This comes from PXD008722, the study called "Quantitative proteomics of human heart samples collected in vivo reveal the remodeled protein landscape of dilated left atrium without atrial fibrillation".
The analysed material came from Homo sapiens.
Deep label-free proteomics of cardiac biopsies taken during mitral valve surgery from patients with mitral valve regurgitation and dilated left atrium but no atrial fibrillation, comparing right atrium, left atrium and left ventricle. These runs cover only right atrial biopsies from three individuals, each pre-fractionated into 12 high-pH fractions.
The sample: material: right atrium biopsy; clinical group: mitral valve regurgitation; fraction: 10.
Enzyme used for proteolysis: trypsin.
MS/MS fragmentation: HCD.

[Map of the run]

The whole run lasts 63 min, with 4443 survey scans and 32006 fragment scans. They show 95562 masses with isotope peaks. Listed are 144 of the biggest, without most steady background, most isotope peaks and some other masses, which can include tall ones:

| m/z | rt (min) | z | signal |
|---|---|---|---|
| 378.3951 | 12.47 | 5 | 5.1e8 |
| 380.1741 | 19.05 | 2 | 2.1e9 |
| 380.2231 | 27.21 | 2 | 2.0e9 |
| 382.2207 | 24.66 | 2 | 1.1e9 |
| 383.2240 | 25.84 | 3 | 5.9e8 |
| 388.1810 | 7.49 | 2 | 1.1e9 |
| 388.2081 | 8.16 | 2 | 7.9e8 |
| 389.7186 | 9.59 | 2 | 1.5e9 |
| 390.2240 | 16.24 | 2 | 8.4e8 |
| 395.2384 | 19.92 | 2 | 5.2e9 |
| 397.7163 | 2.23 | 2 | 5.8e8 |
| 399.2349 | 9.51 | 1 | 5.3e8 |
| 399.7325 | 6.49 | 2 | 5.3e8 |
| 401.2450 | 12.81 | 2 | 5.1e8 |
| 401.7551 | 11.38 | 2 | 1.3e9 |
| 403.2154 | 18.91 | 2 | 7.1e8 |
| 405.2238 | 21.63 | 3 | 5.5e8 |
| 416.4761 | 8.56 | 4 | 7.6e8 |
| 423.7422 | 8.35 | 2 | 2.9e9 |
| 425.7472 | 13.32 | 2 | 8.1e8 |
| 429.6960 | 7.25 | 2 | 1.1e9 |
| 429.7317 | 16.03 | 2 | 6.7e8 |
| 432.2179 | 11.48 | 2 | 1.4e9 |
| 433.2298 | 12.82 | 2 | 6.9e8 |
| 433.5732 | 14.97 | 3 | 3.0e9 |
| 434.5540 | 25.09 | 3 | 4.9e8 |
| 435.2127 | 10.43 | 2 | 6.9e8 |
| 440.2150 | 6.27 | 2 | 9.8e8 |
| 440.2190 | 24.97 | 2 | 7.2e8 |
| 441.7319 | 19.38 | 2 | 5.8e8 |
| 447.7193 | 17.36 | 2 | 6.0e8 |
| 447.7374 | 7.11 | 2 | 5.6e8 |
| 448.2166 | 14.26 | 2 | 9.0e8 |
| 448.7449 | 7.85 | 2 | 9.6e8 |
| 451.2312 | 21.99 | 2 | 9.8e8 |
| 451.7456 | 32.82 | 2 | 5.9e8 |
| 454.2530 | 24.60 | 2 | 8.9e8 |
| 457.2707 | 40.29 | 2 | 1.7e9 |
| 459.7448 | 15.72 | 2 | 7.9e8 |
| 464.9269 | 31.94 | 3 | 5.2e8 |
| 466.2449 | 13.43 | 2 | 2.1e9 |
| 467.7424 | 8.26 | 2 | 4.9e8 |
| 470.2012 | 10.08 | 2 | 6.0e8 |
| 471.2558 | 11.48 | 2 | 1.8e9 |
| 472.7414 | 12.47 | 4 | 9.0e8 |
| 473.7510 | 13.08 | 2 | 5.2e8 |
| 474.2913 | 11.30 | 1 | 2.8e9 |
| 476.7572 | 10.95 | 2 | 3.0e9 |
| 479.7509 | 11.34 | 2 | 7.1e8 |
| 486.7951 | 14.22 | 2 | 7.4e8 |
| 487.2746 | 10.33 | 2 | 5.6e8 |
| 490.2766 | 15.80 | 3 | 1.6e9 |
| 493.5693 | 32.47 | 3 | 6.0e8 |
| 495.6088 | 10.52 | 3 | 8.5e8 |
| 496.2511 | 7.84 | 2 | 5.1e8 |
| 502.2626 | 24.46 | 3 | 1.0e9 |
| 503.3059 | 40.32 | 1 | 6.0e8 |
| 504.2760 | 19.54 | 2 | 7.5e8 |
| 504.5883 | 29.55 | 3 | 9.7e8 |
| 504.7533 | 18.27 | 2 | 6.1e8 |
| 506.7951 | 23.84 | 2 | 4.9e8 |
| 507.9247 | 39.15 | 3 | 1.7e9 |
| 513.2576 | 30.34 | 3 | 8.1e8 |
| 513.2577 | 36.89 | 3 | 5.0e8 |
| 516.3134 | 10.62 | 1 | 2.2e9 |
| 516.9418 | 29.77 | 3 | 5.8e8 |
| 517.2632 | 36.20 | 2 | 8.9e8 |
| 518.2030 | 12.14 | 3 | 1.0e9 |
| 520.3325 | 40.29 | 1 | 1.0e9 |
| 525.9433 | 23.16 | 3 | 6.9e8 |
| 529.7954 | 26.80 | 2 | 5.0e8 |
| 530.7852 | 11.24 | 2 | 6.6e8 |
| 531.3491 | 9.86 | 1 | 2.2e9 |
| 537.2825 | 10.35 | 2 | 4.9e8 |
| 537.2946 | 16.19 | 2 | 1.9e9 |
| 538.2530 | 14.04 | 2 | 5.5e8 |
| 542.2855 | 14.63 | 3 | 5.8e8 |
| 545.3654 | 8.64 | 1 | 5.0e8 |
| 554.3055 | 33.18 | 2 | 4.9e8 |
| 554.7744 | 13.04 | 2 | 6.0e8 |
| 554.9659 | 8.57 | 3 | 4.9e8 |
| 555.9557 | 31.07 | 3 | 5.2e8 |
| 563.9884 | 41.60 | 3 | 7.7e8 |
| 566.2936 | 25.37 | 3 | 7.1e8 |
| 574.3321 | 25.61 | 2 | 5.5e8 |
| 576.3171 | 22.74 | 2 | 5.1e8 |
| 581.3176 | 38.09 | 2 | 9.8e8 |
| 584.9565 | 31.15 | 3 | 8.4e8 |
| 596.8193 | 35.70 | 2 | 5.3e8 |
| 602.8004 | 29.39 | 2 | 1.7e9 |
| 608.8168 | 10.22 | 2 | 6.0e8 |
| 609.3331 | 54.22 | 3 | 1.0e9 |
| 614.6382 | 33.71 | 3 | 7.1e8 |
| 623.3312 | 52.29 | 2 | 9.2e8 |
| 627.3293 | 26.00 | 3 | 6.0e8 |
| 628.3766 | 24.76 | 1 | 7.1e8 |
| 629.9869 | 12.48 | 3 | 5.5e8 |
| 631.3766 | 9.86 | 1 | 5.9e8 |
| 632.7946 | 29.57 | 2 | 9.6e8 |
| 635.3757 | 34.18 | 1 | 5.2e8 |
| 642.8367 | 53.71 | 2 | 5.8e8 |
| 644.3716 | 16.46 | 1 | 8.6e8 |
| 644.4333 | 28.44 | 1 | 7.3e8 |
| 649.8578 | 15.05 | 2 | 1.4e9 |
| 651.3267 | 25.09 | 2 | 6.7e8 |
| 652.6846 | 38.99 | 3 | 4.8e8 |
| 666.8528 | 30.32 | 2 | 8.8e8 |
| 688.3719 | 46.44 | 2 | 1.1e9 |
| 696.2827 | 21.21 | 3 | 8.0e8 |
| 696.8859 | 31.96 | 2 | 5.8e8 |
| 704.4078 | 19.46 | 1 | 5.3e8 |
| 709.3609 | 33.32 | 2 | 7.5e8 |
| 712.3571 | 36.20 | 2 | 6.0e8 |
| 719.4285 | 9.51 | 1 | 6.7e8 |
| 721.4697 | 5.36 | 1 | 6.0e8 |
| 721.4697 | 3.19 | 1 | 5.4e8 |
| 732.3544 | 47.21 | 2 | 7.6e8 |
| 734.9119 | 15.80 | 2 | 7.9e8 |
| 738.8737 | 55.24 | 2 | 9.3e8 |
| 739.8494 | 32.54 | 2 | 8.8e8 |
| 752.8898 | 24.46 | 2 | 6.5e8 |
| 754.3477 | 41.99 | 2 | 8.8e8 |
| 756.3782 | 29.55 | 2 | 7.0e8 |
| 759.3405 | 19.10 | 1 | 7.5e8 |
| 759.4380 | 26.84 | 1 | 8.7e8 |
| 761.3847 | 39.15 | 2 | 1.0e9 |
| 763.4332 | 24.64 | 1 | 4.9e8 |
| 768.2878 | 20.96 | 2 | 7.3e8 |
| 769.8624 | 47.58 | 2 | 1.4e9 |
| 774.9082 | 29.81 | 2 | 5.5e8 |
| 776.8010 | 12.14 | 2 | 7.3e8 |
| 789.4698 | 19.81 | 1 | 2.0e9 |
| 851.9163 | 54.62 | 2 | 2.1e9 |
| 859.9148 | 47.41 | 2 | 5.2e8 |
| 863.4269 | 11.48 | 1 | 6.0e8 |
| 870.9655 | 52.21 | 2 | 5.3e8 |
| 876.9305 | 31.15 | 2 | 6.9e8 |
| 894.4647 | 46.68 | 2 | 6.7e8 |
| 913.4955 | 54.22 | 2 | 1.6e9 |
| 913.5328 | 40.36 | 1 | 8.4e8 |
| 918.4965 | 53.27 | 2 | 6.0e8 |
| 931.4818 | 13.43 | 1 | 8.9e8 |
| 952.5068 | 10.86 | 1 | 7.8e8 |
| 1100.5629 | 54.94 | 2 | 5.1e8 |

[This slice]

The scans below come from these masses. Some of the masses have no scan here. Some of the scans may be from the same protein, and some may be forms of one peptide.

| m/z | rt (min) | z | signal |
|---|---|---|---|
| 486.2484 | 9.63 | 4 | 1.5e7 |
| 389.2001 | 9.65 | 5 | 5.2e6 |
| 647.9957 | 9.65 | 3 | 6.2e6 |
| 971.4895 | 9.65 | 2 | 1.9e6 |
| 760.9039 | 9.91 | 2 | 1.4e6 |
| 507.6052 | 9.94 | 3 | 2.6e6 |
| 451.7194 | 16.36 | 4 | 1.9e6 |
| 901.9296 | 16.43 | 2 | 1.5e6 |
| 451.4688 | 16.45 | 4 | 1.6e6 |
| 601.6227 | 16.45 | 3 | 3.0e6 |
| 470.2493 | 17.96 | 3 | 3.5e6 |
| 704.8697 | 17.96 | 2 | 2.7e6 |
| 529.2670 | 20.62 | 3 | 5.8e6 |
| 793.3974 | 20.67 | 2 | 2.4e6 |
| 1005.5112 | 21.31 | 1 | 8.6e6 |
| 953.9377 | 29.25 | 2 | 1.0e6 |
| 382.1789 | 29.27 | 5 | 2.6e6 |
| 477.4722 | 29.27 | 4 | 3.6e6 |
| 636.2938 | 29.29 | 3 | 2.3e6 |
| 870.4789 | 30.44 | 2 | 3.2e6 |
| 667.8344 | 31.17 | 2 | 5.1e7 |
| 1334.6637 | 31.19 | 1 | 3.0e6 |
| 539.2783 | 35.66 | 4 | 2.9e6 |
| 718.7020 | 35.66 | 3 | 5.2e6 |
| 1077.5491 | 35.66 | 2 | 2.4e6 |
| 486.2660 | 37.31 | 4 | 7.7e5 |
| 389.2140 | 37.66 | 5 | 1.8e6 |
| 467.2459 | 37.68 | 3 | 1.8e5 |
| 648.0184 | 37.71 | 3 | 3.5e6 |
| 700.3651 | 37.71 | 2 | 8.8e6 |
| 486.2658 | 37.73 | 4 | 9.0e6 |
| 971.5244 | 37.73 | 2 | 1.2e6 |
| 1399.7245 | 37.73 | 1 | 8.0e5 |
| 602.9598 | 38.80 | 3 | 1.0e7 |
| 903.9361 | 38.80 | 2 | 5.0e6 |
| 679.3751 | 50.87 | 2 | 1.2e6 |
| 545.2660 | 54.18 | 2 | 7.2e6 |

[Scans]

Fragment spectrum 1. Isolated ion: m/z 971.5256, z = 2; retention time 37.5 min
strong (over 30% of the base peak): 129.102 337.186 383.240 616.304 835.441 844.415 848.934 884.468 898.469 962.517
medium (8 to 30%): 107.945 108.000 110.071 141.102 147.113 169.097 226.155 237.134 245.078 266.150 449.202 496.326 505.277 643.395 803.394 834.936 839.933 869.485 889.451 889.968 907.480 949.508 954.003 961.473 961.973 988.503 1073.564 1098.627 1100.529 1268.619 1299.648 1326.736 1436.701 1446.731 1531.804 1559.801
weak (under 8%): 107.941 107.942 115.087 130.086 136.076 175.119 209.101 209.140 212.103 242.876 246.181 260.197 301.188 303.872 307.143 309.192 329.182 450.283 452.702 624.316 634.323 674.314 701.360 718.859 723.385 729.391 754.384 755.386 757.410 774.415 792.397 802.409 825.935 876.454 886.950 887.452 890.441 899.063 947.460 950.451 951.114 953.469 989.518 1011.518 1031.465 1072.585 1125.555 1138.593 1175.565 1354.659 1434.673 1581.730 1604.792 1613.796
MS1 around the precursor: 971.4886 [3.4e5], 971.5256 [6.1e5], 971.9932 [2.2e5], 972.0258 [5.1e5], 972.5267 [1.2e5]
Match: GRSSLDLDKTPEFLHVK
Match confidence: 99%
Source protein: Nebulette (NEBL, O76041)
Peaks accounted for: {"imm H": 110.07, "y1-H2O": 129.10, "y1-NH3": 130.09, "y1": 147.11, "internal HV-CO": 209.14, "internal HV": 237.13, "y2": 246.18, "y3": 383.24, "y4": 496.33, "b6": 616.30, "internal PEFLH": 624.32, "y5": 643.40, "internal PEFLHV": 723.39, "b7": 729.39, "b15-H2O++": 839.93, "b8": 844.42, "b15++": 848.93, "y7": 869.49, "b16-H2O++": 889.45, "b16-NH3++": 889.97, "b16++": 898.47, "precursor-H2O++": 962.52, "b10": 1073.56, "y9": 1098.63, "b12": 1299.65, "y11": 1326.74, "b13": 1446.73, "a14": 1531.80, "b14": 1559.80}

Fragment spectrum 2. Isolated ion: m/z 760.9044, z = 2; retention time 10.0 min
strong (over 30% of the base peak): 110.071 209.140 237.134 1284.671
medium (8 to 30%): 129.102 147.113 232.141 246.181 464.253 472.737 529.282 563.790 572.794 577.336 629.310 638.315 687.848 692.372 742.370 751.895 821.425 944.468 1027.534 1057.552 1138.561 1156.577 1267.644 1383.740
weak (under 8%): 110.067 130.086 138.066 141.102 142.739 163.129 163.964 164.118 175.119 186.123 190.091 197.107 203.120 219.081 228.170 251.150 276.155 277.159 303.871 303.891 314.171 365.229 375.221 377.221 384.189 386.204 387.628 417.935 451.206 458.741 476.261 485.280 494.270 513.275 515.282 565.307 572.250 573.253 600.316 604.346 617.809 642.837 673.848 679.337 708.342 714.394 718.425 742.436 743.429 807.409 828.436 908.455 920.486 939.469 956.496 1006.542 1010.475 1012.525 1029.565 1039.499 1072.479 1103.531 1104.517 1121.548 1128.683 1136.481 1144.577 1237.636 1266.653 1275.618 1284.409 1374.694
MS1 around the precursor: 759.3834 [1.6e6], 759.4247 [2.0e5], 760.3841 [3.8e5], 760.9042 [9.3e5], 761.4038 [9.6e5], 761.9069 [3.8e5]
Match: HVKEAQNHISMVK
Match confidence: 99%
Source protein: Nebulette (NEBL, O76041)
Peaks accounted for: {"imm H": 110.07, "y1-H2O": 129.10, "y1-NH3": 130.09, "y1": 147.11, "a2": 209.14, "internal SM": 219.08, "y2-H2O": 228.17, "b2": 237.13, "y2": 246.18, "internal HI": 251.15, "b3": 365.23, "y3": 377.22, "internal AQNH": 451.21, "y4": 464.25, "b8++": 472.74, "b4-H2O": 476.26, "b4": 494.27, "b9++": 529.28, "b10-H2O++": 563.79, "b5": 565.31, "b10++": 572.79, "y5": 577.34, "b11-H2O++": 629.31, "b11++": 638.32, "y11++": 642.84, "b12-NH3++": 679.34, "b12++": 687.85, "y12++": 692.37, "y6": 714.39, "precursor-H2O++": 751.90, "b7": 807.41, "y7": 828.44, "y8-NH3": 939.47, "b8": 944.47, "y8": 956.50, "y9": 1027.53, "b9": 1057.55, "y10-H2O": 1138.56, "b10": 1144.58, "y10": 1156.58, "y11-H2O": 1266.65, "y11-NH3": 1267.64, "b11": 1275.62, "y11": 1284.67, "b12": 1374.69, "y12": 1383.74}

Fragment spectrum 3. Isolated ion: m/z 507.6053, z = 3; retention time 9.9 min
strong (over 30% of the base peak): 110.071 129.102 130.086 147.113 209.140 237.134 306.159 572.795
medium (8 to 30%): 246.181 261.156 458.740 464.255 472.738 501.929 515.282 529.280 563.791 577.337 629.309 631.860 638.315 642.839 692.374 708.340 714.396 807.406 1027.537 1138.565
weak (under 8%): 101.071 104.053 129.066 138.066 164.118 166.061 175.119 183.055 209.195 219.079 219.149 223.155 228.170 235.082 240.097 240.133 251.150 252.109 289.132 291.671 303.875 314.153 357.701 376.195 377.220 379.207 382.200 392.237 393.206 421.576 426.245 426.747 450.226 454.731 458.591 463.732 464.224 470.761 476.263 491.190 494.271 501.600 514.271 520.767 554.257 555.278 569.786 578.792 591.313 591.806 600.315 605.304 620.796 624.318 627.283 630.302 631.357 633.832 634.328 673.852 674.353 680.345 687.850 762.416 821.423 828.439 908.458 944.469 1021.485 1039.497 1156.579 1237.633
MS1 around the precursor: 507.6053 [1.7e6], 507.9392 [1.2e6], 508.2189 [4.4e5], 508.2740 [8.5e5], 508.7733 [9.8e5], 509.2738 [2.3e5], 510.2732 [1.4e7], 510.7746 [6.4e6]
Same neutral mass as scan 2, in a different charge state and at about the same time. Shared peaks include scan 2's y4, y5, y6, y7, y9, y10, y11++ and y12++.
Match: HVKEAQNHISMVK
Match confidence: 99%
Source protein: Nebulette (NEBL, O76041)
Peaks accounted for: {"imm Q": 101.07, "imm M": 104.05, "imm H": 110.07, "y1-H2O": 129.10, "y1-NH3": 130.09, "y1": 147.11, "a2": 209.14, "internal SM": 219.08, "internal HI-CO": 223.16, "y2-H2O": 228.17, "b2": 237.13, "y2": 246.18, "internal HI": 251.15, "internal NH": 252.11, "y6++": 357.70, "y3": 377.22, "b8-H2O++": 463.73, "b8-NH3++": 464.22, "y4": 464.26, "b8++": 472.74, "b4-H2O": 476.26, "b4": 494.27, "precursor-H2O+++": 501.60, "precursor-NH3+++": 501.93, "y9++": 514.27, "b9-NH3++": 520.77, "b9++": 529.28, "b10-H2O++": 563.79, "y10-H2O++": 569.79, "b10++": 572.80, "y5": 577.34, "y10++": 578.79, "b11-H2O++": 629.31, "y11-H2O++": 633.83, "y11-NH3++": 634.33, "b11++": 638.32, "y11++": 642.84, "b12++": 687.85, "y12++": 692.37, "y6": 714.40, "b7": 807.41, "y7": 828.44, "b8": 944.47, "y9": 1027.54, "y10-H2O": 1138.57, "y10": 1156.58}

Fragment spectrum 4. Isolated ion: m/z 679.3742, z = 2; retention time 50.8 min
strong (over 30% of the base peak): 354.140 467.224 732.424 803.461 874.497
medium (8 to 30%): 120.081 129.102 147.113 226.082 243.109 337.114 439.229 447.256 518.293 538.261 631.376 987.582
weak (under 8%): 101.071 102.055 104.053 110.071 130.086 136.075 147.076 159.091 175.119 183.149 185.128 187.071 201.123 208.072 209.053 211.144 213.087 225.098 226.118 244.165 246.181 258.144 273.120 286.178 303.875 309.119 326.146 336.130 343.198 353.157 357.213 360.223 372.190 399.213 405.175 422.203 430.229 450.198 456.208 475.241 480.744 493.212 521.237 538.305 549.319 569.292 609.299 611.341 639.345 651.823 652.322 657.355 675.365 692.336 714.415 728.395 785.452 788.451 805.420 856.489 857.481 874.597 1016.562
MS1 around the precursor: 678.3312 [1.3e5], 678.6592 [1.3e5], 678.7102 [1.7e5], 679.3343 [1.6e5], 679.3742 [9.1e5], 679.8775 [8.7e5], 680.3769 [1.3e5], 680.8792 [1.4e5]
Match: QNQLAATLASNVK
Match confidence: 99%
Source protein: Nebulette (NEBL, O76041)
Peaks accounted for: {"a1": 101.07, "y1-H2O": 129.10, "y1-NH3": 130.09, "y1": 147.11, "internal LA": 185.13, "b2-H2O": 225.10, "b2-NH3": 226.08, "b2": 243.11, "y2": 246.18, "internal ASN": 273.12, "internal ATL": 286.18, "y3-NH3": 343.20, "b3-H2O": 353.16, "b3-NH3": 354.14, "internal LAAT": 357.21, "y3": 360.22, "internal ASNV": 372.19, "y4-NH3": 430.23, "y4": 447.26, "b4-NH3": 467.22, "y5": 518.29, "b5-NH3": 538.26, "y11-H2O++": 549.32, "b6-NH3": 609.30, "y6": 631.38, "y7-H2O": 714.42, "y7": 732.42, "y8-H2O": 785.45, "y8": 803.46, "y9-H2O": 856.49, "y9": 874.50, "y10": 987.58}

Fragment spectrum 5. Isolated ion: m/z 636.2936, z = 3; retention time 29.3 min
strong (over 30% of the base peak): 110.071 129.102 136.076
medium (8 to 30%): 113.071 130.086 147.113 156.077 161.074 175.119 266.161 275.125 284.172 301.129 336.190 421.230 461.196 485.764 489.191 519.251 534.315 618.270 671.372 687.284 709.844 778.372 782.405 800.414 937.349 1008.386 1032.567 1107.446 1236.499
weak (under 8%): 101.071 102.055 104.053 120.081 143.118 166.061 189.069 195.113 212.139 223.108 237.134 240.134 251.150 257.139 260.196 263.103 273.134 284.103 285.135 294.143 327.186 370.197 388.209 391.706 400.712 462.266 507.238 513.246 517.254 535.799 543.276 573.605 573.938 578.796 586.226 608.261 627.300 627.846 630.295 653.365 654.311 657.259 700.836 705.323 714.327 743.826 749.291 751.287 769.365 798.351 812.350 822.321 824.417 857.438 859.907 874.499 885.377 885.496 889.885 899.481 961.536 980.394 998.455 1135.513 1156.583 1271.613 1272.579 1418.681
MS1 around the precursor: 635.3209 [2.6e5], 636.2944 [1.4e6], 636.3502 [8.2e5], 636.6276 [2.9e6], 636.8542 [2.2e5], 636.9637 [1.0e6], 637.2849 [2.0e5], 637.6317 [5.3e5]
Match: GMYHFDADAVEHLHHK
Match confidence: 99%
Source protein: Nebulette (NEBL, O76041)
Peaks accounted for: {"imm E": 102.06, "imm M": 104.05, "imm H": 110.07, "imm F": 120.08, "y1-H2O": 129.10, "y1-NH3": 130.09, "imm Y": 136.08, "y1": 147.11, "a2": 161.07, "b2": 189.07, "internal HL": 251.15, "internal HF-CO": 257.14, "internal FD": 263.10, "y2-H2O": 266.16, "internal YH-CO": 273.13, "internal HH": 275.13, "y2": 284.17, "internal HF": 285.14, "internal YH": 301.13, "y5++": 336.19, "internal HLH": 388.21, "y6-H2O++": 391.71, "y6++": 400.71, "y3": 421.23, "a4": 461.20, "y8++": 485.76, "b4": 489.19, "internal EHLH": 517.25, "y13+++": 519.25, "y4": 534.32, "y9++": 543.28, "y14+++": 573.61, "y14+++ isotope": 573.94, "y10++": 578.80, "y11-H2O++": 627.30, "precursor-H2O+++": 630.30, "y5": 671.37, "b12++": 687.28, "y12-H2O++": 700.84, "y12++": 709.84, "b13++": 743.83, "b6": 751.29, "y13-H2O++": 769.37, "y13++": 778.37, "y6-H2O": 782.41, "y6": 800.41, "b14++": 812.35, "b7": 822.32, "y14++": 859.91, "y7": 899.48, "b8": 937.35, "a9": 980.39, "b9": 1008.39, "b10": 1107.45, "y10": 1156.58, "b11": 1236.50, "y11": 1271.61, "y12": 1418.68}

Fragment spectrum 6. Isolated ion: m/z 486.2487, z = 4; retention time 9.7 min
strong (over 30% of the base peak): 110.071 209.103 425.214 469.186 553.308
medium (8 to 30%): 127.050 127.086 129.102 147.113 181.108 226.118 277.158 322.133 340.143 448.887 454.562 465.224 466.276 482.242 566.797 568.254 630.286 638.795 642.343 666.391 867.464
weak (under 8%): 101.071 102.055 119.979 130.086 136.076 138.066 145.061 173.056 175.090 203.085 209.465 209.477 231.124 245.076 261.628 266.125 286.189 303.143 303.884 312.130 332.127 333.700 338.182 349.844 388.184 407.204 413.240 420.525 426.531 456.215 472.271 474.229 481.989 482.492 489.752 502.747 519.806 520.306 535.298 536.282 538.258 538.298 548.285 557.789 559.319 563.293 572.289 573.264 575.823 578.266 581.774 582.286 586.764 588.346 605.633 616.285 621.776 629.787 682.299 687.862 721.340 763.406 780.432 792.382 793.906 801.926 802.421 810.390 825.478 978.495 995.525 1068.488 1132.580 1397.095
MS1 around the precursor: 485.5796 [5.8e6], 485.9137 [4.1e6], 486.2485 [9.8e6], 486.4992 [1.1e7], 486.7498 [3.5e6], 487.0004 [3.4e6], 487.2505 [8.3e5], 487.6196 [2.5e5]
Match: HAMEVNKHQSNISYRK
Match confidence: 99%
Source protein: Nebulette (NEBL, O76041)
Peaks accounted for: {"imm Q": 101.07, "imm E": 102.06, "imm H": 110.07, "y1-H2O": 129.10, "y1-NH3": 130.09, "imm Y": 136.08, "y1": 147.11, "internal AM-CO": 175.09, "a2": 181.11, "internal AM": 203.09, "b2": 209.10, "internal HQ": 266.13, "y4++": 277.16, "y2-NH3": 286.19, "b3-H2O": 322.13, "internal AME": 332.13, "y5++": 333.70, "b3": 340.14, "b10+++": 388.18, "internal SYR": 407.20, "b8-H2O++": 465.22, "y3": 466.28, "b4": 469.19, "b8++": 474.23, "precursor-NH3++++": 481.99, "y8-NH3++": 489.75, "y4-H2O": 535.30, "y4-NH3": 536.28, "b9++": 538.26, "y4": 553.31, "y9-H2O++": 557.79, "y9++": 566.80, "b5": 568.25, "b10-NH3++": 573.26, "b10++": 581.77, "b11-H2O++": 629.79, "b11-NH3++": 630.29, "b11++": 638.80, "y5": 666.39, "b6": 682.30, "y11++": 687.86, "y6-NH3": 763.41, "y6": 780.43, "b7-H2O": 792.38, "y13++": 801.93, "y13++ isotope": 802.42, "b7": 810.39, "y7": 867.46, "y8-NH3": 978.50, "y8": 995.53, "y9": 1132.58}

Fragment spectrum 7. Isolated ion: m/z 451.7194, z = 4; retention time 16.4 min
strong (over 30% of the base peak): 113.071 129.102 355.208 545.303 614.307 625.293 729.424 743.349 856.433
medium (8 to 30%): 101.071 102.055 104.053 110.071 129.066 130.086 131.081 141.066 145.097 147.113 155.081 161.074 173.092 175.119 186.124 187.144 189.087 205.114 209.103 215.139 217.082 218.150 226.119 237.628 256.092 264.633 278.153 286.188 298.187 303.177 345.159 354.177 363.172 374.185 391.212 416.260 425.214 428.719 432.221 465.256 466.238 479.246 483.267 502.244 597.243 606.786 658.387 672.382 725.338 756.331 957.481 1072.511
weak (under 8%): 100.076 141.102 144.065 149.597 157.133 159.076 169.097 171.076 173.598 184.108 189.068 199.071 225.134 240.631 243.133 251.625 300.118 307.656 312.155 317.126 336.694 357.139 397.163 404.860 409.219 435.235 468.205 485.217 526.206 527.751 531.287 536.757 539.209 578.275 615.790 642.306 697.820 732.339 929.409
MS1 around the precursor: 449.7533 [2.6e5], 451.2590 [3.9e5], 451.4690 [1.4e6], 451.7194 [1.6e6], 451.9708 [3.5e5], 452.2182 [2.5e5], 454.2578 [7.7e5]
Match: GKGMQAGTDTLEMQHAK with an M+1 precursor
Match confidence: 99%
Source protein: Nebulette (NEBL, O76041)
Peaks accounted for: {"imm Q": 101.07, "imm E": 102.06, "imm M": 104.05, "imm H": 110.07, "b3-H2O++": 113.07, "y1-H2O": 129.10, "y1-NH3": 130.09, "y1": 147.11, "b2-NH3": 169.10, "b2": 186.12, "y2": 218.15, "b3-H2O": 225.13, "b3-NH3": 226.12, "b5++": 251.63, "y5++": 307.66, "internal GMQ": 317.13, "y3": 355.21, "y6-H2O++": 363.17, "b4": 374.19, "internal MQH": 397.16, "y7++": 428.72, "y4-H2O": 465.26, "y4-NH3": 466.24, "internal MQHA": 468.21, "y8++": 479.25, "y4": 483.27, "b5-NH3": 485.22, "b5": 502.24, "internal EMQH": 526.21, "y9-H2O++": 527.75, "y9++": 536.76, "y10-H2O++": 578.28, "y11-H2O++": 606.79, "y5": 614.31, "y11++": 615.79, "y12-H2O++": 642.31, "y6-H2O": 725.34, "y6": 743.35, "y7": 856.43, "b10-H2O": 929.41, "y8": 957.48, "y9": 1072.51}

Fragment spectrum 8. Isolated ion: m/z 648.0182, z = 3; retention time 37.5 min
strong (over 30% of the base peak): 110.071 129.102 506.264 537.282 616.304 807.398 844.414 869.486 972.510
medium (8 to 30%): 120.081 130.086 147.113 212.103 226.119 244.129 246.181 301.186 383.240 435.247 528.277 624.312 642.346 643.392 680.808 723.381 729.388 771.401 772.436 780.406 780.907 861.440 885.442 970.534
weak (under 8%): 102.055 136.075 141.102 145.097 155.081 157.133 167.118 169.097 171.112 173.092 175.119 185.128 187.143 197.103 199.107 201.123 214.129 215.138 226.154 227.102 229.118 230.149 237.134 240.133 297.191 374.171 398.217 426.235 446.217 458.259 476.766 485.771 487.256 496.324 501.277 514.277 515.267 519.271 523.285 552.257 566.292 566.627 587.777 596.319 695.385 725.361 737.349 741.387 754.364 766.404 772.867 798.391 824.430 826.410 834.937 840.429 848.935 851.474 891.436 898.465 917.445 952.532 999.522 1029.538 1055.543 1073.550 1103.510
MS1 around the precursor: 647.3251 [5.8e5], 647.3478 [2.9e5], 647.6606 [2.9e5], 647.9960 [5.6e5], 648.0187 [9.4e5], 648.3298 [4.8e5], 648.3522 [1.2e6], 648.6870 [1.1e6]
The same neutral mass as scan 1, at another charge and at about the same time. Shared peaks include scan 1's b15++, b16++, y1, y2, y3, y4, y5 and y7.
Match: GRSSLDLDKTPEFLHVK
Match confidence: 99%
Source protein: Nebulette (NEBL, O76041)
Peaks accounted for: {"imm E": 102.06, "imm H": 110.07, "imm F": 120.08, "y1-H2O": 129.10, "y1-NH3": 130.09, "y1": 147.11, "internal TP-CO": 171.11, "b2-NH3": 197.10, "internal TP": 199.11, "internal SL": 201.12, "b2": 214.13, "internal PE": 227.10, "internal LD": 229.12, "internal KT": 230.15, "internal HV": 237.13, "internal DK": 244.13, "y2": 246.18, "internal PEF": 374.17, "y3": 383.24, "internal FLH": 398.22, "y7++": 435.25, "internal LDKT": 458.26, "y8-H2O++": 476.77, "y8++": 485.77, "internal PEFL": 487.26, "y4": 496.32, "b5": 501.28, "b10-H2O++": 528.28, "b10++": 537.28, "b6": 616.30, "internal PEFLH": 624.31, "precursor-NH3+++": 642.35, "y5": 643.39, "internal PEFLHV": 723.38, "b7": 729.39, "b14-H2O++": 771.40, "y6": 772.44, "b14++": 780.41, "b14++ isotope": 780.91, "b8-H2O": 826.41, "b15-NH3++": 840.43, "b8": 844.41, "b15++": 848.94, "y7-H2O": 851.47, "y7": 869.49, "b16++": 898.47, "y8-H2O": 952.53, "y8": 970.53, "b9": 972.51, "b10-H2O": 1055.54, "b10": 1073.55}

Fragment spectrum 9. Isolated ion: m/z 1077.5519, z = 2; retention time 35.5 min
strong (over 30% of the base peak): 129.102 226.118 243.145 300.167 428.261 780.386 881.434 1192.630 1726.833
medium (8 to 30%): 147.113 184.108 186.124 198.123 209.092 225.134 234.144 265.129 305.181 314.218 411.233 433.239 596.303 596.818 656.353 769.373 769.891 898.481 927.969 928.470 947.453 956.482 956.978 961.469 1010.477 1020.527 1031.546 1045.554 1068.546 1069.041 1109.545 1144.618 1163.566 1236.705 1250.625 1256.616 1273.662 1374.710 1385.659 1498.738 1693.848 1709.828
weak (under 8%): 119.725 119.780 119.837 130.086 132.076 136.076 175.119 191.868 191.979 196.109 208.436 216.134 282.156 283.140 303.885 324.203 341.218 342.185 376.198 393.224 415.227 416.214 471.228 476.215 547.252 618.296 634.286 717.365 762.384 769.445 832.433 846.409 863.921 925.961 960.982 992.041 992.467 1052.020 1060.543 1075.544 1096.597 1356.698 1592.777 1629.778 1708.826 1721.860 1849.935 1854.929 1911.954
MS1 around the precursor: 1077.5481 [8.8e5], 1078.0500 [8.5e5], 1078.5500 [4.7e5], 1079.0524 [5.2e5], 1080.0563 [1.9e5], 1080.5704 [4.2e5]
Match: NKGKPMLEFVETPSYQASK
Match confidence: 99%
Source protein: Nebulette (NEBL, O76041)
Peaks accounted for: {"y1-H2O": 129.10, "y1-NH3": 130.09, "imm Y": 136.08, "y1": 147.11, "internal KG": 186.12, "y2-H2O": 216.13, "b2-H2O": 225.13, "b2-NH3": 226.12, "y2": 234.14, "b2": 243.15, "b3-H2O": 282.16, "b3-NH3": 283.14, "b3": 300.17, "y3": 305.18, "internal KGK": 314.22, "internal PML": 342.19, "b4-NH3": 411.23, "y4-H2O": 415.23, "y4-NH3": 416.21, "b4": 428.26, "y4": 433.24, "internal PMLE": 471.23, "internal PSYQ": 476.22, "internal PSYQA": 547.25, "y5": 596.30, "internal PMLEF": 618.30, "internal PSYQAS": 634.29, "b6": 656.35, "internal PMLEFV": 717.37, "y7-H2O": 762.38, "b7": 769.45, "y7": 780.39, "y15++": 863.92, "y8": 881.43, "b8": 898.48, "y16++": 927.97, "y16++ isotope": 928.47, "y17++": 956.48, "y17++ isotope": 956.98, "b17++": 960.98, "y9-H2O": 992.47, "y9": 1010.48, "y18++": 1020.53, "b9": 1045.55, "precursor-H2O++": 1068.55, "precursor-NH3++": 1069.04, "y10": 1109.55, "b10": 1144.62, "y11": 1256.62, "b11": 1273.66, "b12-H2O": 1356.70, "b12": 1374.71, "y12": 1385.66, "y13": 1498.74, "y14": 1629.78, "y15-H2O": 1708.83, "y15-H2O isotope": 1709.83, "b15": 1721.86, "y15": 1726.83, "y16": 1854.93, "y17": 1911.95}

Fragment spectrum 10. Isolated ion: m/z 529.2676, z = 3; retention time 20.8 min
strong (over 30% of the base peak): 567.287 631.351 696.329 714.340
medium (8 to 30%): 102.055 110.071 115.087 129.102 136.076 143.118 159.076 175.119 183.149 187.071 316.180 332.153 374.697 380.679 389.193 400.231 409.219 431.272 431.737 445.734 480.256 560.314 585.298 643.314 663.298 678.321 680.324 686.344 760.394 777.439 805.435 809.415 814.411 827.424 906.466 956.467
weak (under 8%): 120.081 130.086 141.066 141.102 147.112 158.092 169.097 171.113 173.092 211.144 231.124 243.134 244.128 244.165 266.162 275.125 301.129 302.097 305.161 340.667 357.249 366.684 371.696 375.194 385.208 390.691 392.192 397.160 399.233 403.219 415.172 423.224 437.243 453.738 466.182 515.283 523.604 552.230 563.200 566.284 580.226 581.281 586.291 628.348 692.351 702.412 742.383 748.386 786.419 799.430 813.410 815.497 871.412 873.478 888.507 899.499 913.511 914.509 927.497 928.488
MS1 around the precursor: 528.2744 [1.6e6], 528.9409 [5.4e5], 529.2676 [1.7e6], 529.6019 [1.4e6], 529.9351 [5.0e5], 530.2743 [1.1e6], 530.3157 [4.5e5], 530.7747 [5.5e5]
Match: KHHYNPLESASFR
Match confidence: 99%
Source protein: Nebulette (NEBL, O76041)
Peaks accounted for: {"imm E": 102.06, "imm H": 110.07, "imm F": 120.08, "imm Y": 136.08, "y1-NH3": 158.09, "y1": 175.12, "b2": 266.16, "y2-NH3": 305.16, "b5-NH3++": 332.15, "b5++": 340.67, "b6-NH3++": 380.68, "b3-H2O": 385.21, "b6++": 389.19, "y3-NH3": 392.19, "b3": 403.22, "y3": 409.22, "internal HYN": 415.17, "b7++": 445.73, "y8++": 453.74, "y4": 480.26, "internal HHYN": 552.23, "b4": 566.28, "y5": 567.29, "b5-NH3": 663.30, "y6-H2O": 678.32, "b5": 680.32, "y6": 696.33, "y7": 809.42, "y8": 906.47}

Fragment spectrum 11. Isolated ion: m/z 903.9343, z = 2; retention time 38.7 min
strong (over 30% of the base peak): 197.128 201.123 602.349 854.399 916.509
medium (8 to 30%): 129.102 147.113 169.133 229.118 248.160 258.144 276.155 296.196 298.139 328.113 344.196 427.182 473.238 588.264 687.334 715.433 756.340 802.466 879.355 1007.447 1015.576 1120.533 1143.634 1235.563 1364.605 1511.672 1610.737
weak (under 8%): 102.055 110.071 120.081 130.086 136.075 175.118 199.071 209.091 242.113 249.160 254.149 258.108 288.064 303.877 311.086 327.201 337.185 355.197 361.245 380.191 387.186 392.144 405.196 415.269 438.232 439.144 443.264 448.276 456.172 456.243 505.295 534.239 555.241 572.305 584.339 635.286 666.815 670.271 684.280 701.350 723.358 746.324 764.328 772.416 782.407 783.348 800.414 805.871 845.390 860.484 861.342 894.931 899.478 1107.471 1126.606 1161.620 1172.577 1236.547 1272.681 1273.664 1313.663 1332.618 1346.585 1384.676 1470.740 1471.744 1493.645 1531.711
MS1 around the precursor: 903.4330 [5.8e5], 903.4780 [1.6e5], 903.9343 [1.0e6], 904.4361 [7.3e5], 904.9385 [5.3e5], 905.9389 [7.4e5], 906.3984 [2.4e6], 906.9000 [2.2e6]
Match: VPVFEDIKDETEEEK
Match confidence: 99%
Source protein: Nebulette (NEBL, O76041)
Peaks accounted for: {"imm E": 102.06, "imm F": 120.08, "y1-H2O": 129.10, "y1-NH3": 130.09, "y1": 147.11, "a2": 169.13, "b2": 197.13, "internal DI-CO": 201.12, "internal DI": 229.12, "y2-H2O": 258.14, "y2": 276.16, "b3": 296.20, "internal PVF": 344.20, "y3-H2O": 387.19, "internal FED": 392.14, "y3": 405.20, "a4": 415.27, "b4": 443.26, "b8-NH3++": 456.24, "internal PVFE": 473.24, "y4": 534.24, "b5": 572.31, "internal PVFED": 588.26, "y5": 635.29, "b6": 687.33, "internal PVFEDI": 701.35, "y6-H2O": 746.32, "y12++": 756.34, "y6": 764.33, "a7": 772.42, "b7-H2O": 782.41, "b7": 800.41, "y13++": 805.87, "y14-H2O++": 845.39, "y14++": 854.40, "y7-H2O": 861.34, "y7": 879.36, "precursor-H2O++": 894.93, "y8": 1007.45, "y9": 1120.53, "b10": 1172.58, "y10": 1235.56, "y11-H2O": 1346.59, "y11": 1364.61, "y12": 1511.67, "b13": 1531.71, "y13": 1610.74}

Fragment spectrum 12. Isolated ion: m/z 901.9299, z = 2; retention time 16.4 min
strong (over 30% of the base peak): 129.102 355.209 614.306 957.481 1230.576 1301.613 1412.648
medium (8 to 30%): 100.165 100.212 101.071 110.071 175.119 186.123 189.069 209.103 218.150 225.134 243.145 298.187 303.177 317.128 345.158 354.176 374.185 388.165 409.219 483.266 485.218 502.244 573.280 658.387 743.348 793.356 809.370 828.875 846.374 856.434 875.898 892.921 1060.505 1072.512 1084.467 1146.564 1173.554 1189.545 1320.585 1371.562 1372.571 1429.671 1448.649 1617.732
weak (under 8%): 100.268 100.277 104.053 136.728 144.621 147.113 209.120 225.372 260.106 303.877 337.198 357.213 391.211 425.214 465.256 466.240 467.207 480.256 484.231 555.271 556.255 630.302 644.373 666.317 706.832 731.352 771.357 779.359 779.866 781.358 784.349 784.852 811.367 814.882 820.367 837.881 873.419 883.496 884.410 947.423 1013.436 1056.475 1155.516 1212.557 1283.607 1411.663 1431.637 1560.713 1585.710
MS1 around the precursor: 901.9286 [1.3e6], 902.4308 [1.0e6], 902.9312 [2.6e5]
Match: GKGMQAGTDTLEMQHAK
Match confidence: 99%
Source protein: Nebulette (NEBL, O76041)
Peaks accounted for: {"imm Q": 101.07, "imm M": 104.05, "imm H": 110.07, "y1-H2O": 129.10, "y1": 147.11, "b2": 186.12, "internal GM": 189.07, "internal HA": 209.10, "y2": 218.15, "b3-H2O": 225.13, "b3": 243.15, "internal MQ": 260.11, "internal GMQ": 317.13, "y3-H2O": 337.20, "y3": 355.21, "b4": 374.19, "internal GMQA": 388.17, "y4-H2O": 465.26, "y4-NH3": 466.24, "y4": 483.27, "b5-H2O": 484.23, "b5-NH3": 485.22, "b5": 502.24, "b6-H2O": 555.27, "b6-NH3": 556.26, "b6": 573.28, "y5": 614.31, "b7": 630.30, "y13-NH3++": 706.83, "b8": 731.35, "y6": 743.35, "b15-H2O++": 784.35, "b15-H2O++ isotope": 784.85, "b15++": 793.36, "y15++": 809.37, "b16-NH3++": 820.37, "b16++": 828.88, "b9": 846.37, "y7": 856.43, "y16++": 873.42, "precursor-H2O++": 892.92, "b10": 947.42, "y8": 957.48, "b11": 1060.51, "y9": 1072.51, "y10": 1173.55, "b12": 1189.55, "y11-H2O": 1212.56, "y11": 1230.58, "y12-H2O": 1283.61, "y12": 1301.61, "b13": 1320.59, "y13-H2O": 1411.66, "y13-NH3": 1412.65, "y13": 1429.67, "b14": 1448.65, "y14": 1560.71, "b15": 1585.71, "y15": 1617.73}

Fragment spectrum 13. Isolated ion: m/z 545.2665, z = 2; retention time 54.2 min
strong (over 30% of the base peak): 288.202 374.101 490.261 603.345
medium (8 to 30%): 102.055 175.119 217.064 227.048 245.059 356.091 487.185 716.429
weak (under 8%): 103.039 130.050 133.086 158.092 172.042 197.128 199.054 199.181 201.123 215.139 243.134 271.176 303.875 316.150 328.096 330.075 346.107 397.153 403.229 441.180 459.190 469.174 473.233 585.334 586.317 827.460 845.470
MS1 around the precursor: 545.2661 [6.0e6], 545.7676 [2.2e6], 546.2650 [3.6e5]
Match: C[+39.9949]TELISDIR
Match confidence: 75%
Source protein: Nebulette (NEBL, O76041), if the peptide is right
Peaks accounted for: {"imm E": 102.06, "y1-NH3": 158.09, "y1": 175.12, "internal IS": 201.12, "internal EL-CO": 215.14, "a2": 217.06, "b2-H2O": 227.05, "internal EL": 243.13, "b2": 245.06, "y2-NH3": 271.18, "y2": 288.20, "internal ISD": 316.15, "a3": 346.11, "b3-H2O": 356.09, "b3": 374.10, "y3": 403.23, "a4": 459.19, "b4-H2O": 469.17, "y4-NH3": 473.23, "b4": 487.19, "y4": 490.26, "y5-H2O": 585.33, "y5-NH3": 586.32, "y5": 603.35, "y6": 716.43, "y7-H2O": 827.46, "y7": 845.47}

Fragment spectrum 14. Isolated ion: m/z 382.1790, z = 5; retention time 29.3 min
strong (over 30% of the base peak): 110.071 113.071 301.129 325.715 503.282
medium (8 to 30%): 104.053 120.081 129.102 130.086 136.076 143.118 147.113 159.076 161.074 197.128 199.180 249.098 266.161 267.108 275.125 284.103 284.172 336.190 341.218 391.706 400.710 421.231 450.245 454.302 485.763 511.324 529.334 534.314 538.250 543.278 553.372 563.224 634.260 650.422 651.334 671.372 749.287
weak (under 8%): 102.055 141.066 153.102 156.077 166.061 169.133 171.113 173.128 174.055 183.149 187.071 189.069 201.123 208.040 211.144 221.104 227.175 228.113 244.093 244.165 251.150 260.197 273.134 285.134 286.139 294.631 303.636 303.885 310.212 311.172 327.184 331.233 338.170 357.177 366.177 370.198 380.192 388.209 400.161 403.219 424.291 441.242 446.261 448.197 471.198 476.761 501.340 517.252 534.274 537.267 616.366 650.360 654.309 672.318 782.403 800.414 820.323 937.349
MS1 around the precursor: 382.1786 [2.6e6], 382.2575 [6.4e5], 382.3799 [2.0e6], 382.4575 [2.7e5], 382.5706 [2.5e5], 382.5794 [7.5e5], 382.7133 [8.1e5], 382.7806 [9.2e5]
The same neutral mass as scan 5, in a different charge state and at about the same time. Recurring here: that scan's y3, y4, y5, y5++, y6, y6++, y8++ and y9++.
Match: GMYHFDADAVEHLHHK
Match confidence: 99%
Source protein: Nebulette (NEBL, O76041)
Peaks accounted for: {"imm E": 102.06, "imm M": 104.05, "imm H": 110.07, "imm F": 120.08, "y1-H2O": 129.10, "y1-NH3": 130.09, "imm Y": 136.08, "y1": 147.11, "a2": 161.07, "b2": 189.07, "y2-H2O": 266.16, "y2": 284.17, "internal DAV": 286.14, "y5++": 336.19, "internal ADAV": 357.18, "internal VEH": 366.18, "internal EHL": 380.19, "internal HLH": 388.21, "y6-H2O++": 391.71, "internal HFD": 400.16, "y6++": 400.71, "y3-H2O": 403.22, "y3": 421.23, "y7-H2O++": 441.24, "internal YHF": 448.20, "y7++": 450.25, "internal HFDA": 471.20, "y8-H2O++": 476.76, "y8++": 485.76, "internal EHLH": 517.25, "y9-H2O++": 534.27, "y4": 534.31, "y9++": 543.28, "internal YHFD": 563.22, "y5": 671.37, "y6-H2O": 782.40, "y6": 800.41, "b8": 937.35}
Likely interfering peptide: KVLTSLGDAIK, 3+, precursor 382.24. Ions: y2 260.20, y3 331.23, y4 446.26, y5 503.28, b5 529.33, y6 616.37

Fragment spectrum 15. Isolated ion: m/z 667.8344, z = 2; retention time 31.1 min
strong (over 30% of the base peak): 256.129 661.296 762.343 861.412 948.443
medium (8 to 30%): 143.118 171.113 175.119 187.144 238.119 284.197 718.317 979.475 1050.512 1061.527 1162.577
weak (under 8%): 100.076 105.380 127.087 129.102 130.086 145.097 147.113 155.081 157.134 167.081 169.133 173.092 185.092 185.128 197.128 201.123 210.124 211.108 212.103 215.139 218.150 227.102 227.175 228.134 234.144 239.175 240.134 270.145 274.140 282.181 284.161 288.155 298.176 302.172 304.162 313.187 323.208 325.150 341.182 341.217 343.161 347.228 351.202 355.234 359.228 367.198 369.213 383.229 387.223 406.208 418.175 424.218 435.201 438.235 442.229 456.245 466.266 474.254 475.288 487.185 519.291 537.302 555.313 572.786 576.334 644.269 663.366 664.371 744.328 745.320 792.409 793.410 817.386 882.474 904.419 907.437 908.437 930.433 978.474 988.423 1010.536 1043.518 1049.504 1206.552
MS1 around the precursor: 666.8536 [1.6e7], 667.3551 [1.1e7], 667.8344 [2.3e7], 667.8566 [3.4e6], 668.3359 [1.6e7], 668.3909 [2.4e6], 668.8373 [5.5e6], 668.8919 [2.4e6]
Match: ATTLSVTPEMER
Match confidence: 99%
Source protein: Nebulette (NEBL, O76041)
Peaks accounted for: {"a2": 145.10, "b2-H2O": 155.08, "b2": 173.09, "y1": 175.12, "internal TL-CO": 187.14, "internal TL-H2O": 197.13, "internal LS": 201.12, "internal TL": 215.14, "internal PE": 227.10, "b3-H2O": 256.13, "internal SVT-H2O": 270.15, "b3": 274.14, "internal TLS-H2O": 284.16, "internal SVT": 288.16, "internal VTP": 298.18, "internal TLS": 302.17, "y2": 304.16, "a4": 359.23, "b4-H2O": 369.21, "b4": 387.22, "y3-NH3": 418.18, "y3": 435.20, "b5-H2O": 456.25, "b5": 474.25, "internal PEME": 487.19, "b6-H2O": 555.31, "y10-H2O++": 572.79, "y5-NH3": 644.27, "y5": 661.30, "y6-H2O": 744.33, "y6-NH3": 745.32, "y6": 762.34, "y7": 861.41, "y8-H2O": 930.43, "y8": 948.44, "y9-H2O": 1043.52, "y9": 1061.53, "y10": 1162.58}
Likely interfering peptide: GILAADESTGSIAK, 2+, precursor 666.85. Ions: y1 147.11, b2 171.11, y2 218.15, b3 284.20, b4 355.23, y5 475.29, y6 576.33, y7 663.37, y8 792.41, y9 907.44, y10 978.47, y11 1049.50

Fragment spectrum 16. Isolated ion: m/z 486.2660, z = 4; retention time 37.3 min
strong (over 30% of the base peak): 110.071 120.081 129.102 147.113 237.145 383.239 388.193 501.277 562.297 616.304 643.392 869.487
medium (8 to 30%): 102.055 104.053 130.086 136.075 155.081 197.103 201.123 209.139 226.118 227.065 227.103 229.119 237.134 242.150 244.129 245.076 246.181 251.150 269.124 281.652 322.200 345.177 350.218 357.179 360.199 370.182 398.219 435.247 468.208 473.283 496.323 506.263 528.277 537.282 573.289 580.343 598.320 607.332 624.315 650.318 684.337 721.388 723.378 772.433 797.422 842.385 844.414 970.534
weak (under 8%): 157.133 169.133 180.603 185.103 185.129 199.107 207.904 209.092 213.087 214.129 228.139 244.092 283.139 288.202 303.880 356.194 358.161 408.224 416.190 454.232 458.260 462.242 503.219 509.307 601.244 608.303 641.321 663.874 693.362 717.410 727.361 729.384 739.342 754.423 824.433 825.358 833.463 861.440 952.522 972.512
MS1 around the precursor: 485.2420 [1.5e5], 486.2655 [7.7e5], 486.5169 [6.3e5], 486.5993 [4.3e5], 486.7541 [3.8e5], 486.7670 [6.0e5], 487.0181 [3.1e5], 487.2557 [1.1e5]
The same neutral mass as scan 1, at another charge and at about the same time. The peaks in common include that scan's b7, b8, y1, y2, y3, y4, y5 and y7.
Match: GRSSLDLDKTPEFLHVK
Match confidence: 99%
Source protein: Nebulette (NEBL, O76041)
Peaks accounted for: {"imm E": 102.06, "imm H": 110.07, "imm F": 120.08, "y1-H2O": 129.10, "y1-NH3": 130.09, "y1": 147.11, "b2-NH3": 197.10, "internal TP": 199.11, "internal SL": 201.12, "internal PE-H2O": 209.09, "internal HV-CO": 209.14, "b2": 214.13, "internal PE": 227.10, "internal LD": 229.12, "internal HV": 237.13, "internal DK": 244.13, "y2": 246.18, "internal LH": 251.15, "y5++": 322.20, "internal DKT": 345.18, "internal LHV": 350.22, "b7-H2O++": 356.19, "a4": 360.20, "b4-H2O": 370.18, "y3": 383.24, "b4": 388.19, "internal FLH": 398.22, "y7++": 435.25, "internal LDKT": 458.26, "a5": 473.28, "y4": 496.32, "b5": 501.28, "b10-H2O++": 528.28, "b10++": 537.28, "y10-H2O++": 598.32, "y10++": 607.33, "b6": 616.30, "internal PEFLH": 624.32, "b12-H2O++": 641.32, "y5": 643.39, "y11++": 663.87, "y12++": 721.39, "internal PEFLHV": 723.38, "b7": 729.38, "y6-H2O": 754.42, "y6": 772.43, "b8": 844.41, "y7": 869.49, "y8-H2O": 952.52, "y8": 970.53, "b9": 972.51}
Likely interfering peptide: M[+15.9949]KPVPDLVPGNFK, 3+, precursor 486.60. Ions: y3 408.22, y5 562.30, b6 684.34, b7 797.42

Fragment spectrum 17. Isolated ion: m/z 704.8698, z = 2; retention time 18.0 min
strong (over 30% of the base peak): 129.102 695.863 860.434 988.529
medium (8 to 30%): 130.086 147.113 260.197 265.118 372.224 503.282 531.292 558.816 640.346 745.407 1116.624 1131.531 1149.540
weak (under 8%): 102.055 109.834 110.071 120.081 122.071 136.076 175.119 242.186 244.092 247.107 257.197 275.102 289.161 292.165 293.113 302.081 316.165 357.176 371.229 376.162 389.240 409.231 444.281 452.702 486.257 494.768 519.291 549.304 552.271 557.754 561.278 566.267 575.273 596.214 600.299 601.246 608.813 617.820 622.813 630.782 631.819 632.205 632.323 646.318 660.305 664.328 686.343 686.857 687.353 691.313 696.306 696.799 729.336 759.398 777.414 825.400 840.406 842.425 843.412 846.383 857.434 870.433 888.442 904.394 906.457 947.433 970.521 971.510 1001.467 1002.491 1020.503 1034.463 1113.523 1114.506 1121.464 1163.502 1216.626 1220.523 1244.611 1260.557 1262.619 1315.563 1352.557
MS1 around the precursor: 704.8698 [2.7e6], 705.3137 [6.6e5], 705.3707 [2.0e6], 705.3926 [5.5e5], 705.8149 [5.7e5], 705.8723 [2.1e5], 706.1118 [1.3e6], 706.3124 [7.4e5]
Match: EYKKDLENEIK
Match confidence: 99%
Source protein: Nebulette (NEBL, O76041)
Peaks accounted for: {"a1": 102.06, "y1-H2O": 129.10, "y1-NH3": 130.09, "imm Y": 136.08, "y1": 147.11, "y2-H2O": 242.19, "internal EN": 244.09, "internal KK": 257.20, "y2": 260.20, "a2": 265.12, "b2-H2O": 275.10, "internal YK": 292.17, "b2": 293.11, "internal LEN": 357.18, "y3-H2O": 371.23, "internal KKD": 372.22, "y3": 389.24, "y4-NH3": 486.26, "y8++": 494.77, "y4": 503.28, "b4-H2O": 531.29, "b4": 549.30, "y9++": 558.82, "b9-H2O++": 566.27, "b9++": 575.27, "b10-H2O++": 622.81, "b10++": 631.82, "y5": 632.32, "y10++": 640.35, "b5-H2O": 646.32, "b5": 664.33, "precursor-H2O++": 695.86, "y6": 745.41, "b6-H2O": 759.40, "b6": 777.41, "y7-H2O": 842.43, "y7-NH3": 843.41, "y7": 860.43, "b7-H2O": 888.44, "b7": 906.46, "y8-H2O": 970.52, "y8-NH3": 971.51, "y8": 988.53, "b8-H2O": 1002.49, "b8": 1020.50, "y9": 1116.62, "b9-H2O": 1131.53, "b9": 1149.54, "b10-H2O": 1244.61, "b10": 1262.62}

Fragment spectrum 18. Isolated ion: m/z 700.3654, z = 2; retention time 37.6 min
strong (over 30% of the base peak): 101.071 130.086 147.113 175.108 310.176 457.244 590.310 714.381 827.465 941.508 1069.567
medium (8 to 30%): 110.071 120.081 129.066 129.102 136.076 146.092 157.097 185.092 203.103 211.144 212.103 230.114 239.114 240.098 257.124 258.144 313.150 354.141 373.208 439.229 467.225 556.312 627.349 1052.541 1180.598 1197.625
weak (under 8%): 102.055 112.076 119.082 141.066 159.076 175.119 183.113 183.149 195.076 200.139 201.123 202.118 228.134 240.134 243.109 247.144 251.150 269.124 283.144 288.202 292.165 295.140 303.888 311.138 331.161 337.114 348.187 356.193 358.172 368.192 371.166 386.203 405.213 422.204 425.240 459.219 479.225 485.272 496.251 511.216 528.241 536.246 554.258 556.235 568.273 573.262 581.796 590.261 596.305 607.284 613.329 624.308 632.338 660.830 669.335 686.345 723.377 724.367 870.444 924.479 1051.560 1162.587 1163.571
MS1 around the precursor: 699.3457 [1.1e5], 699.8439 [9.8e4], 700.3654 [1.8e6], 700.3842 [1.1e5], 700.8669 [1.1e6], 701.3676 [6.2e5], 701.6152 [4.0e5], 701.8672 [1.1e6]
Match: TTQQNISAVFYK
Match confidence: 99%
Source protein: Nebulette (NEBL, O76041)
Peaks accounted for: {"imm Q": 101.07, "imm F": 120.08, "y1-H2O": 129.10, "y1-NH3": 130.09, "imm Y": 136.08, "internal SA-H2O": 141.07, "y1": 147.11, "internal SA": 159.08, "a2": 175.11, "internal IS-H2O": 183.11, "b2-H2O": 185.09, "internal NI-CO": 200.14, "internal IS": 201.12, "internal TQ-CO": 202.12, "b2": 203.10, "internal TQ-H2O": 212.10, "internal NI": 228.13, "internal TQ": 230.11, "internal SAV-H2O": 240.13, "internal QN": 243.11, "internal VF": 247.14, "internal QQ": 257.12, "internal SAV": 258.14, "internal FY-CO": 283.14, "y2-H2O": 292.17, "y2": 310.18, "internal FY": 311.14, "b3-H2O": 313.15, "b3": 331.16, "internal QNI": 356.19, "internal TQQ": 358.17, "internal QQN": 371.17, "internal NISA": 386.20, "internal SAVF": 405.21, "y3": 457.24, "b4": 459.22, "b5-NH3": 556.24, "y4": 556.31, "b5": 573.26, "y10-H2O++": 590.31, "y5": 627.35, "b6": 686.35, "y6": 714.38, "y7": 827.47, "y8-NH3": 924.48, "y8": 941.51, "y9-H2O": 1051.56, "y9-NH3": 1052.54, "y9": 1069.57, "y10-NH3": 1180.60, "y10": 1197.63}

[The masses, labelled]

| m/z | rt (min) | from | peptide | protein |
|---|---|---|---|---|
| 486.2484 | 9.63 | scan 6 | HAMEVNKHQSNISYRK | NEBL |
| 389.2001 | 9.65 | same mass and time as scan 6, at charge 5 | HAMEVNKHQSNISYRK | NEBL |
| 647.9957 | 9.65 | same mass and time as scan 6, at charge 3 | HAMEVNKHQSNISYRK | NEBL |
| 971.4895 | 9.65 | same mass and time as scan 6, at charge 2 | HAMEVNKHQSNISYRK | NEBL |
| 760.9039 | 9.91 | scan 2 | HVKEAQNHISMVK | NEBL |
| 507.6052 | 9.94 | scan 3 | HVKEAQNHISMVK | NEBL |
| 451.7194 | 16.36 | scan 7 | GKGMQAGTDTLEMQHAK with an M+1 precursor | NEBL |
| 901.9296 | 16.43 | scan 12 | GKGMQAGTDTLEMQHAK | NEBL |
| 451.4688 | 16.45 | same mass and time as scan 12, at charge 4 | GKGMQAGTDTLEMQHAK | NEBL |
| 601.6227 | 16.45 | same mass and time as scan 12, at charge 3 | GKGMQAGTDTLEMQHAK | NEBL |
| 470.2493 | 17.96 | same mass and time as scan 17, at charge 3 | EYKKDLENEIK | NEBL |
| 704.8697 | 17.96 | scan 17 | EYKKDLENEIK | NEBL |
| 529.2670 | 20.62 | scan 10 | KHHYNPLESASFR | NEBL |
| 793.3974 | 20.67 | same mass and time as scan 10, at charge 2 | KHHYNPLESASFR | NEBL |
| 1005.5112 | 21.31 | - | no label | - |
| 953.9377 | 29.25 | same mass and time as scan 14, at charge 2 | GMYHFDADAVEHLHHK | NEBL |
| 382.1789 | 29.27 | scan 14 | GMYHFDADAVEHLHHK | NEBL |
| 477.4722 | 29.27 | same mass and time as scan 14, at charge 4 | GMYHFDADAVEHLHHK | NEBL |
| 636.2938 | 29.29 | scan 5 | GMYHFDADAVEHLHHK | NEBL |
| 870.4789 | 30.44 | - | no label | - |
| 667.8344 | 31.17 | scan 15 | ATTLSVTPEMER | NEBL |
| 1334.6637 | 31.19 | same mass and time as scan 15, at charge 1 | ATTLSVTPEMER | NEBL |
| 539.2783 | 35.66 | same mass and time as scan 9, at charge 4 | NKGKPMLEFVETPSYQASK | NEBL |
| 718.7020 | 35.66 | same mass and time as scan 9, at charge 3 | NKGKPMLEFVETPSYQASK | NEBL |
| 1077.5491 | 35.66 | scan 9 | NKGKPMLEFVETPSYQASK | NEBL |
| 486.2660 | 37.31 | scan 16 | GRSSLDLDKTPEFLHVK | NEBL |
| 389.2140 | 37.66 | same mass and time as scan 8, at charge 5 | GRSSLDLDKTPEFLHVK | NEBL |
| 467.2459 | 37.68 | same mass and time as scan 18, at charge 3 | TTQQNISAVFYK | NEBL |
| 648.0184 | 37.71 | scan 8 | GRSSLDLDKTPEFLHVK | NEBL |
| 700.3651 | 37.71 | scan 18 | TTQQNISAVFYK | NEBL |
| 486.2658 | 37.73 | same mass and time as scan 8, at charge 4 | GRSSLDLDKTPEFLHVK | NEBL |
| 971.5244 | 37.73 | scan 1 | GRSSLDLDKTPEFLHVK | NEBL |
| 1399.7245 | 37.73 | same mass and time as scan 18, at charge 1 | TTQQNISAVFYK | NEBL |
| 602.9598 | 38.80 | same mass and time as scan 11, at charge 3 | VPVFEDIKDETEEEK | NEBL |
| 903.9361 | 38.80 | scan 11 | VPVFEDIKDETEEEK | NEBL |
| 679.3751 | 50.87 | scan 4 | QNQLAATLASNVK | NEBL |
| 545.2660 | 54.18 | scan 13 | C[+39.9949]TELISDIR (uncertain) | NEBL, if the peptide is right |

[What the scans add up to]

- Scans 1, 2, 3, 4, 5, 6, 7, 8, 9, 10, 11, 12, 14, 15, 16, 17 and 18: 12 peptides of Nebulette (NEBL, O76041). These scans cover residues 3-17, 150-165, 243-268, 313-328, 346-364, 385-401, 411-421, 459-475, 585-596, 726-737 and 772-784 of its 1014 residues. Scan 13 may belong here too.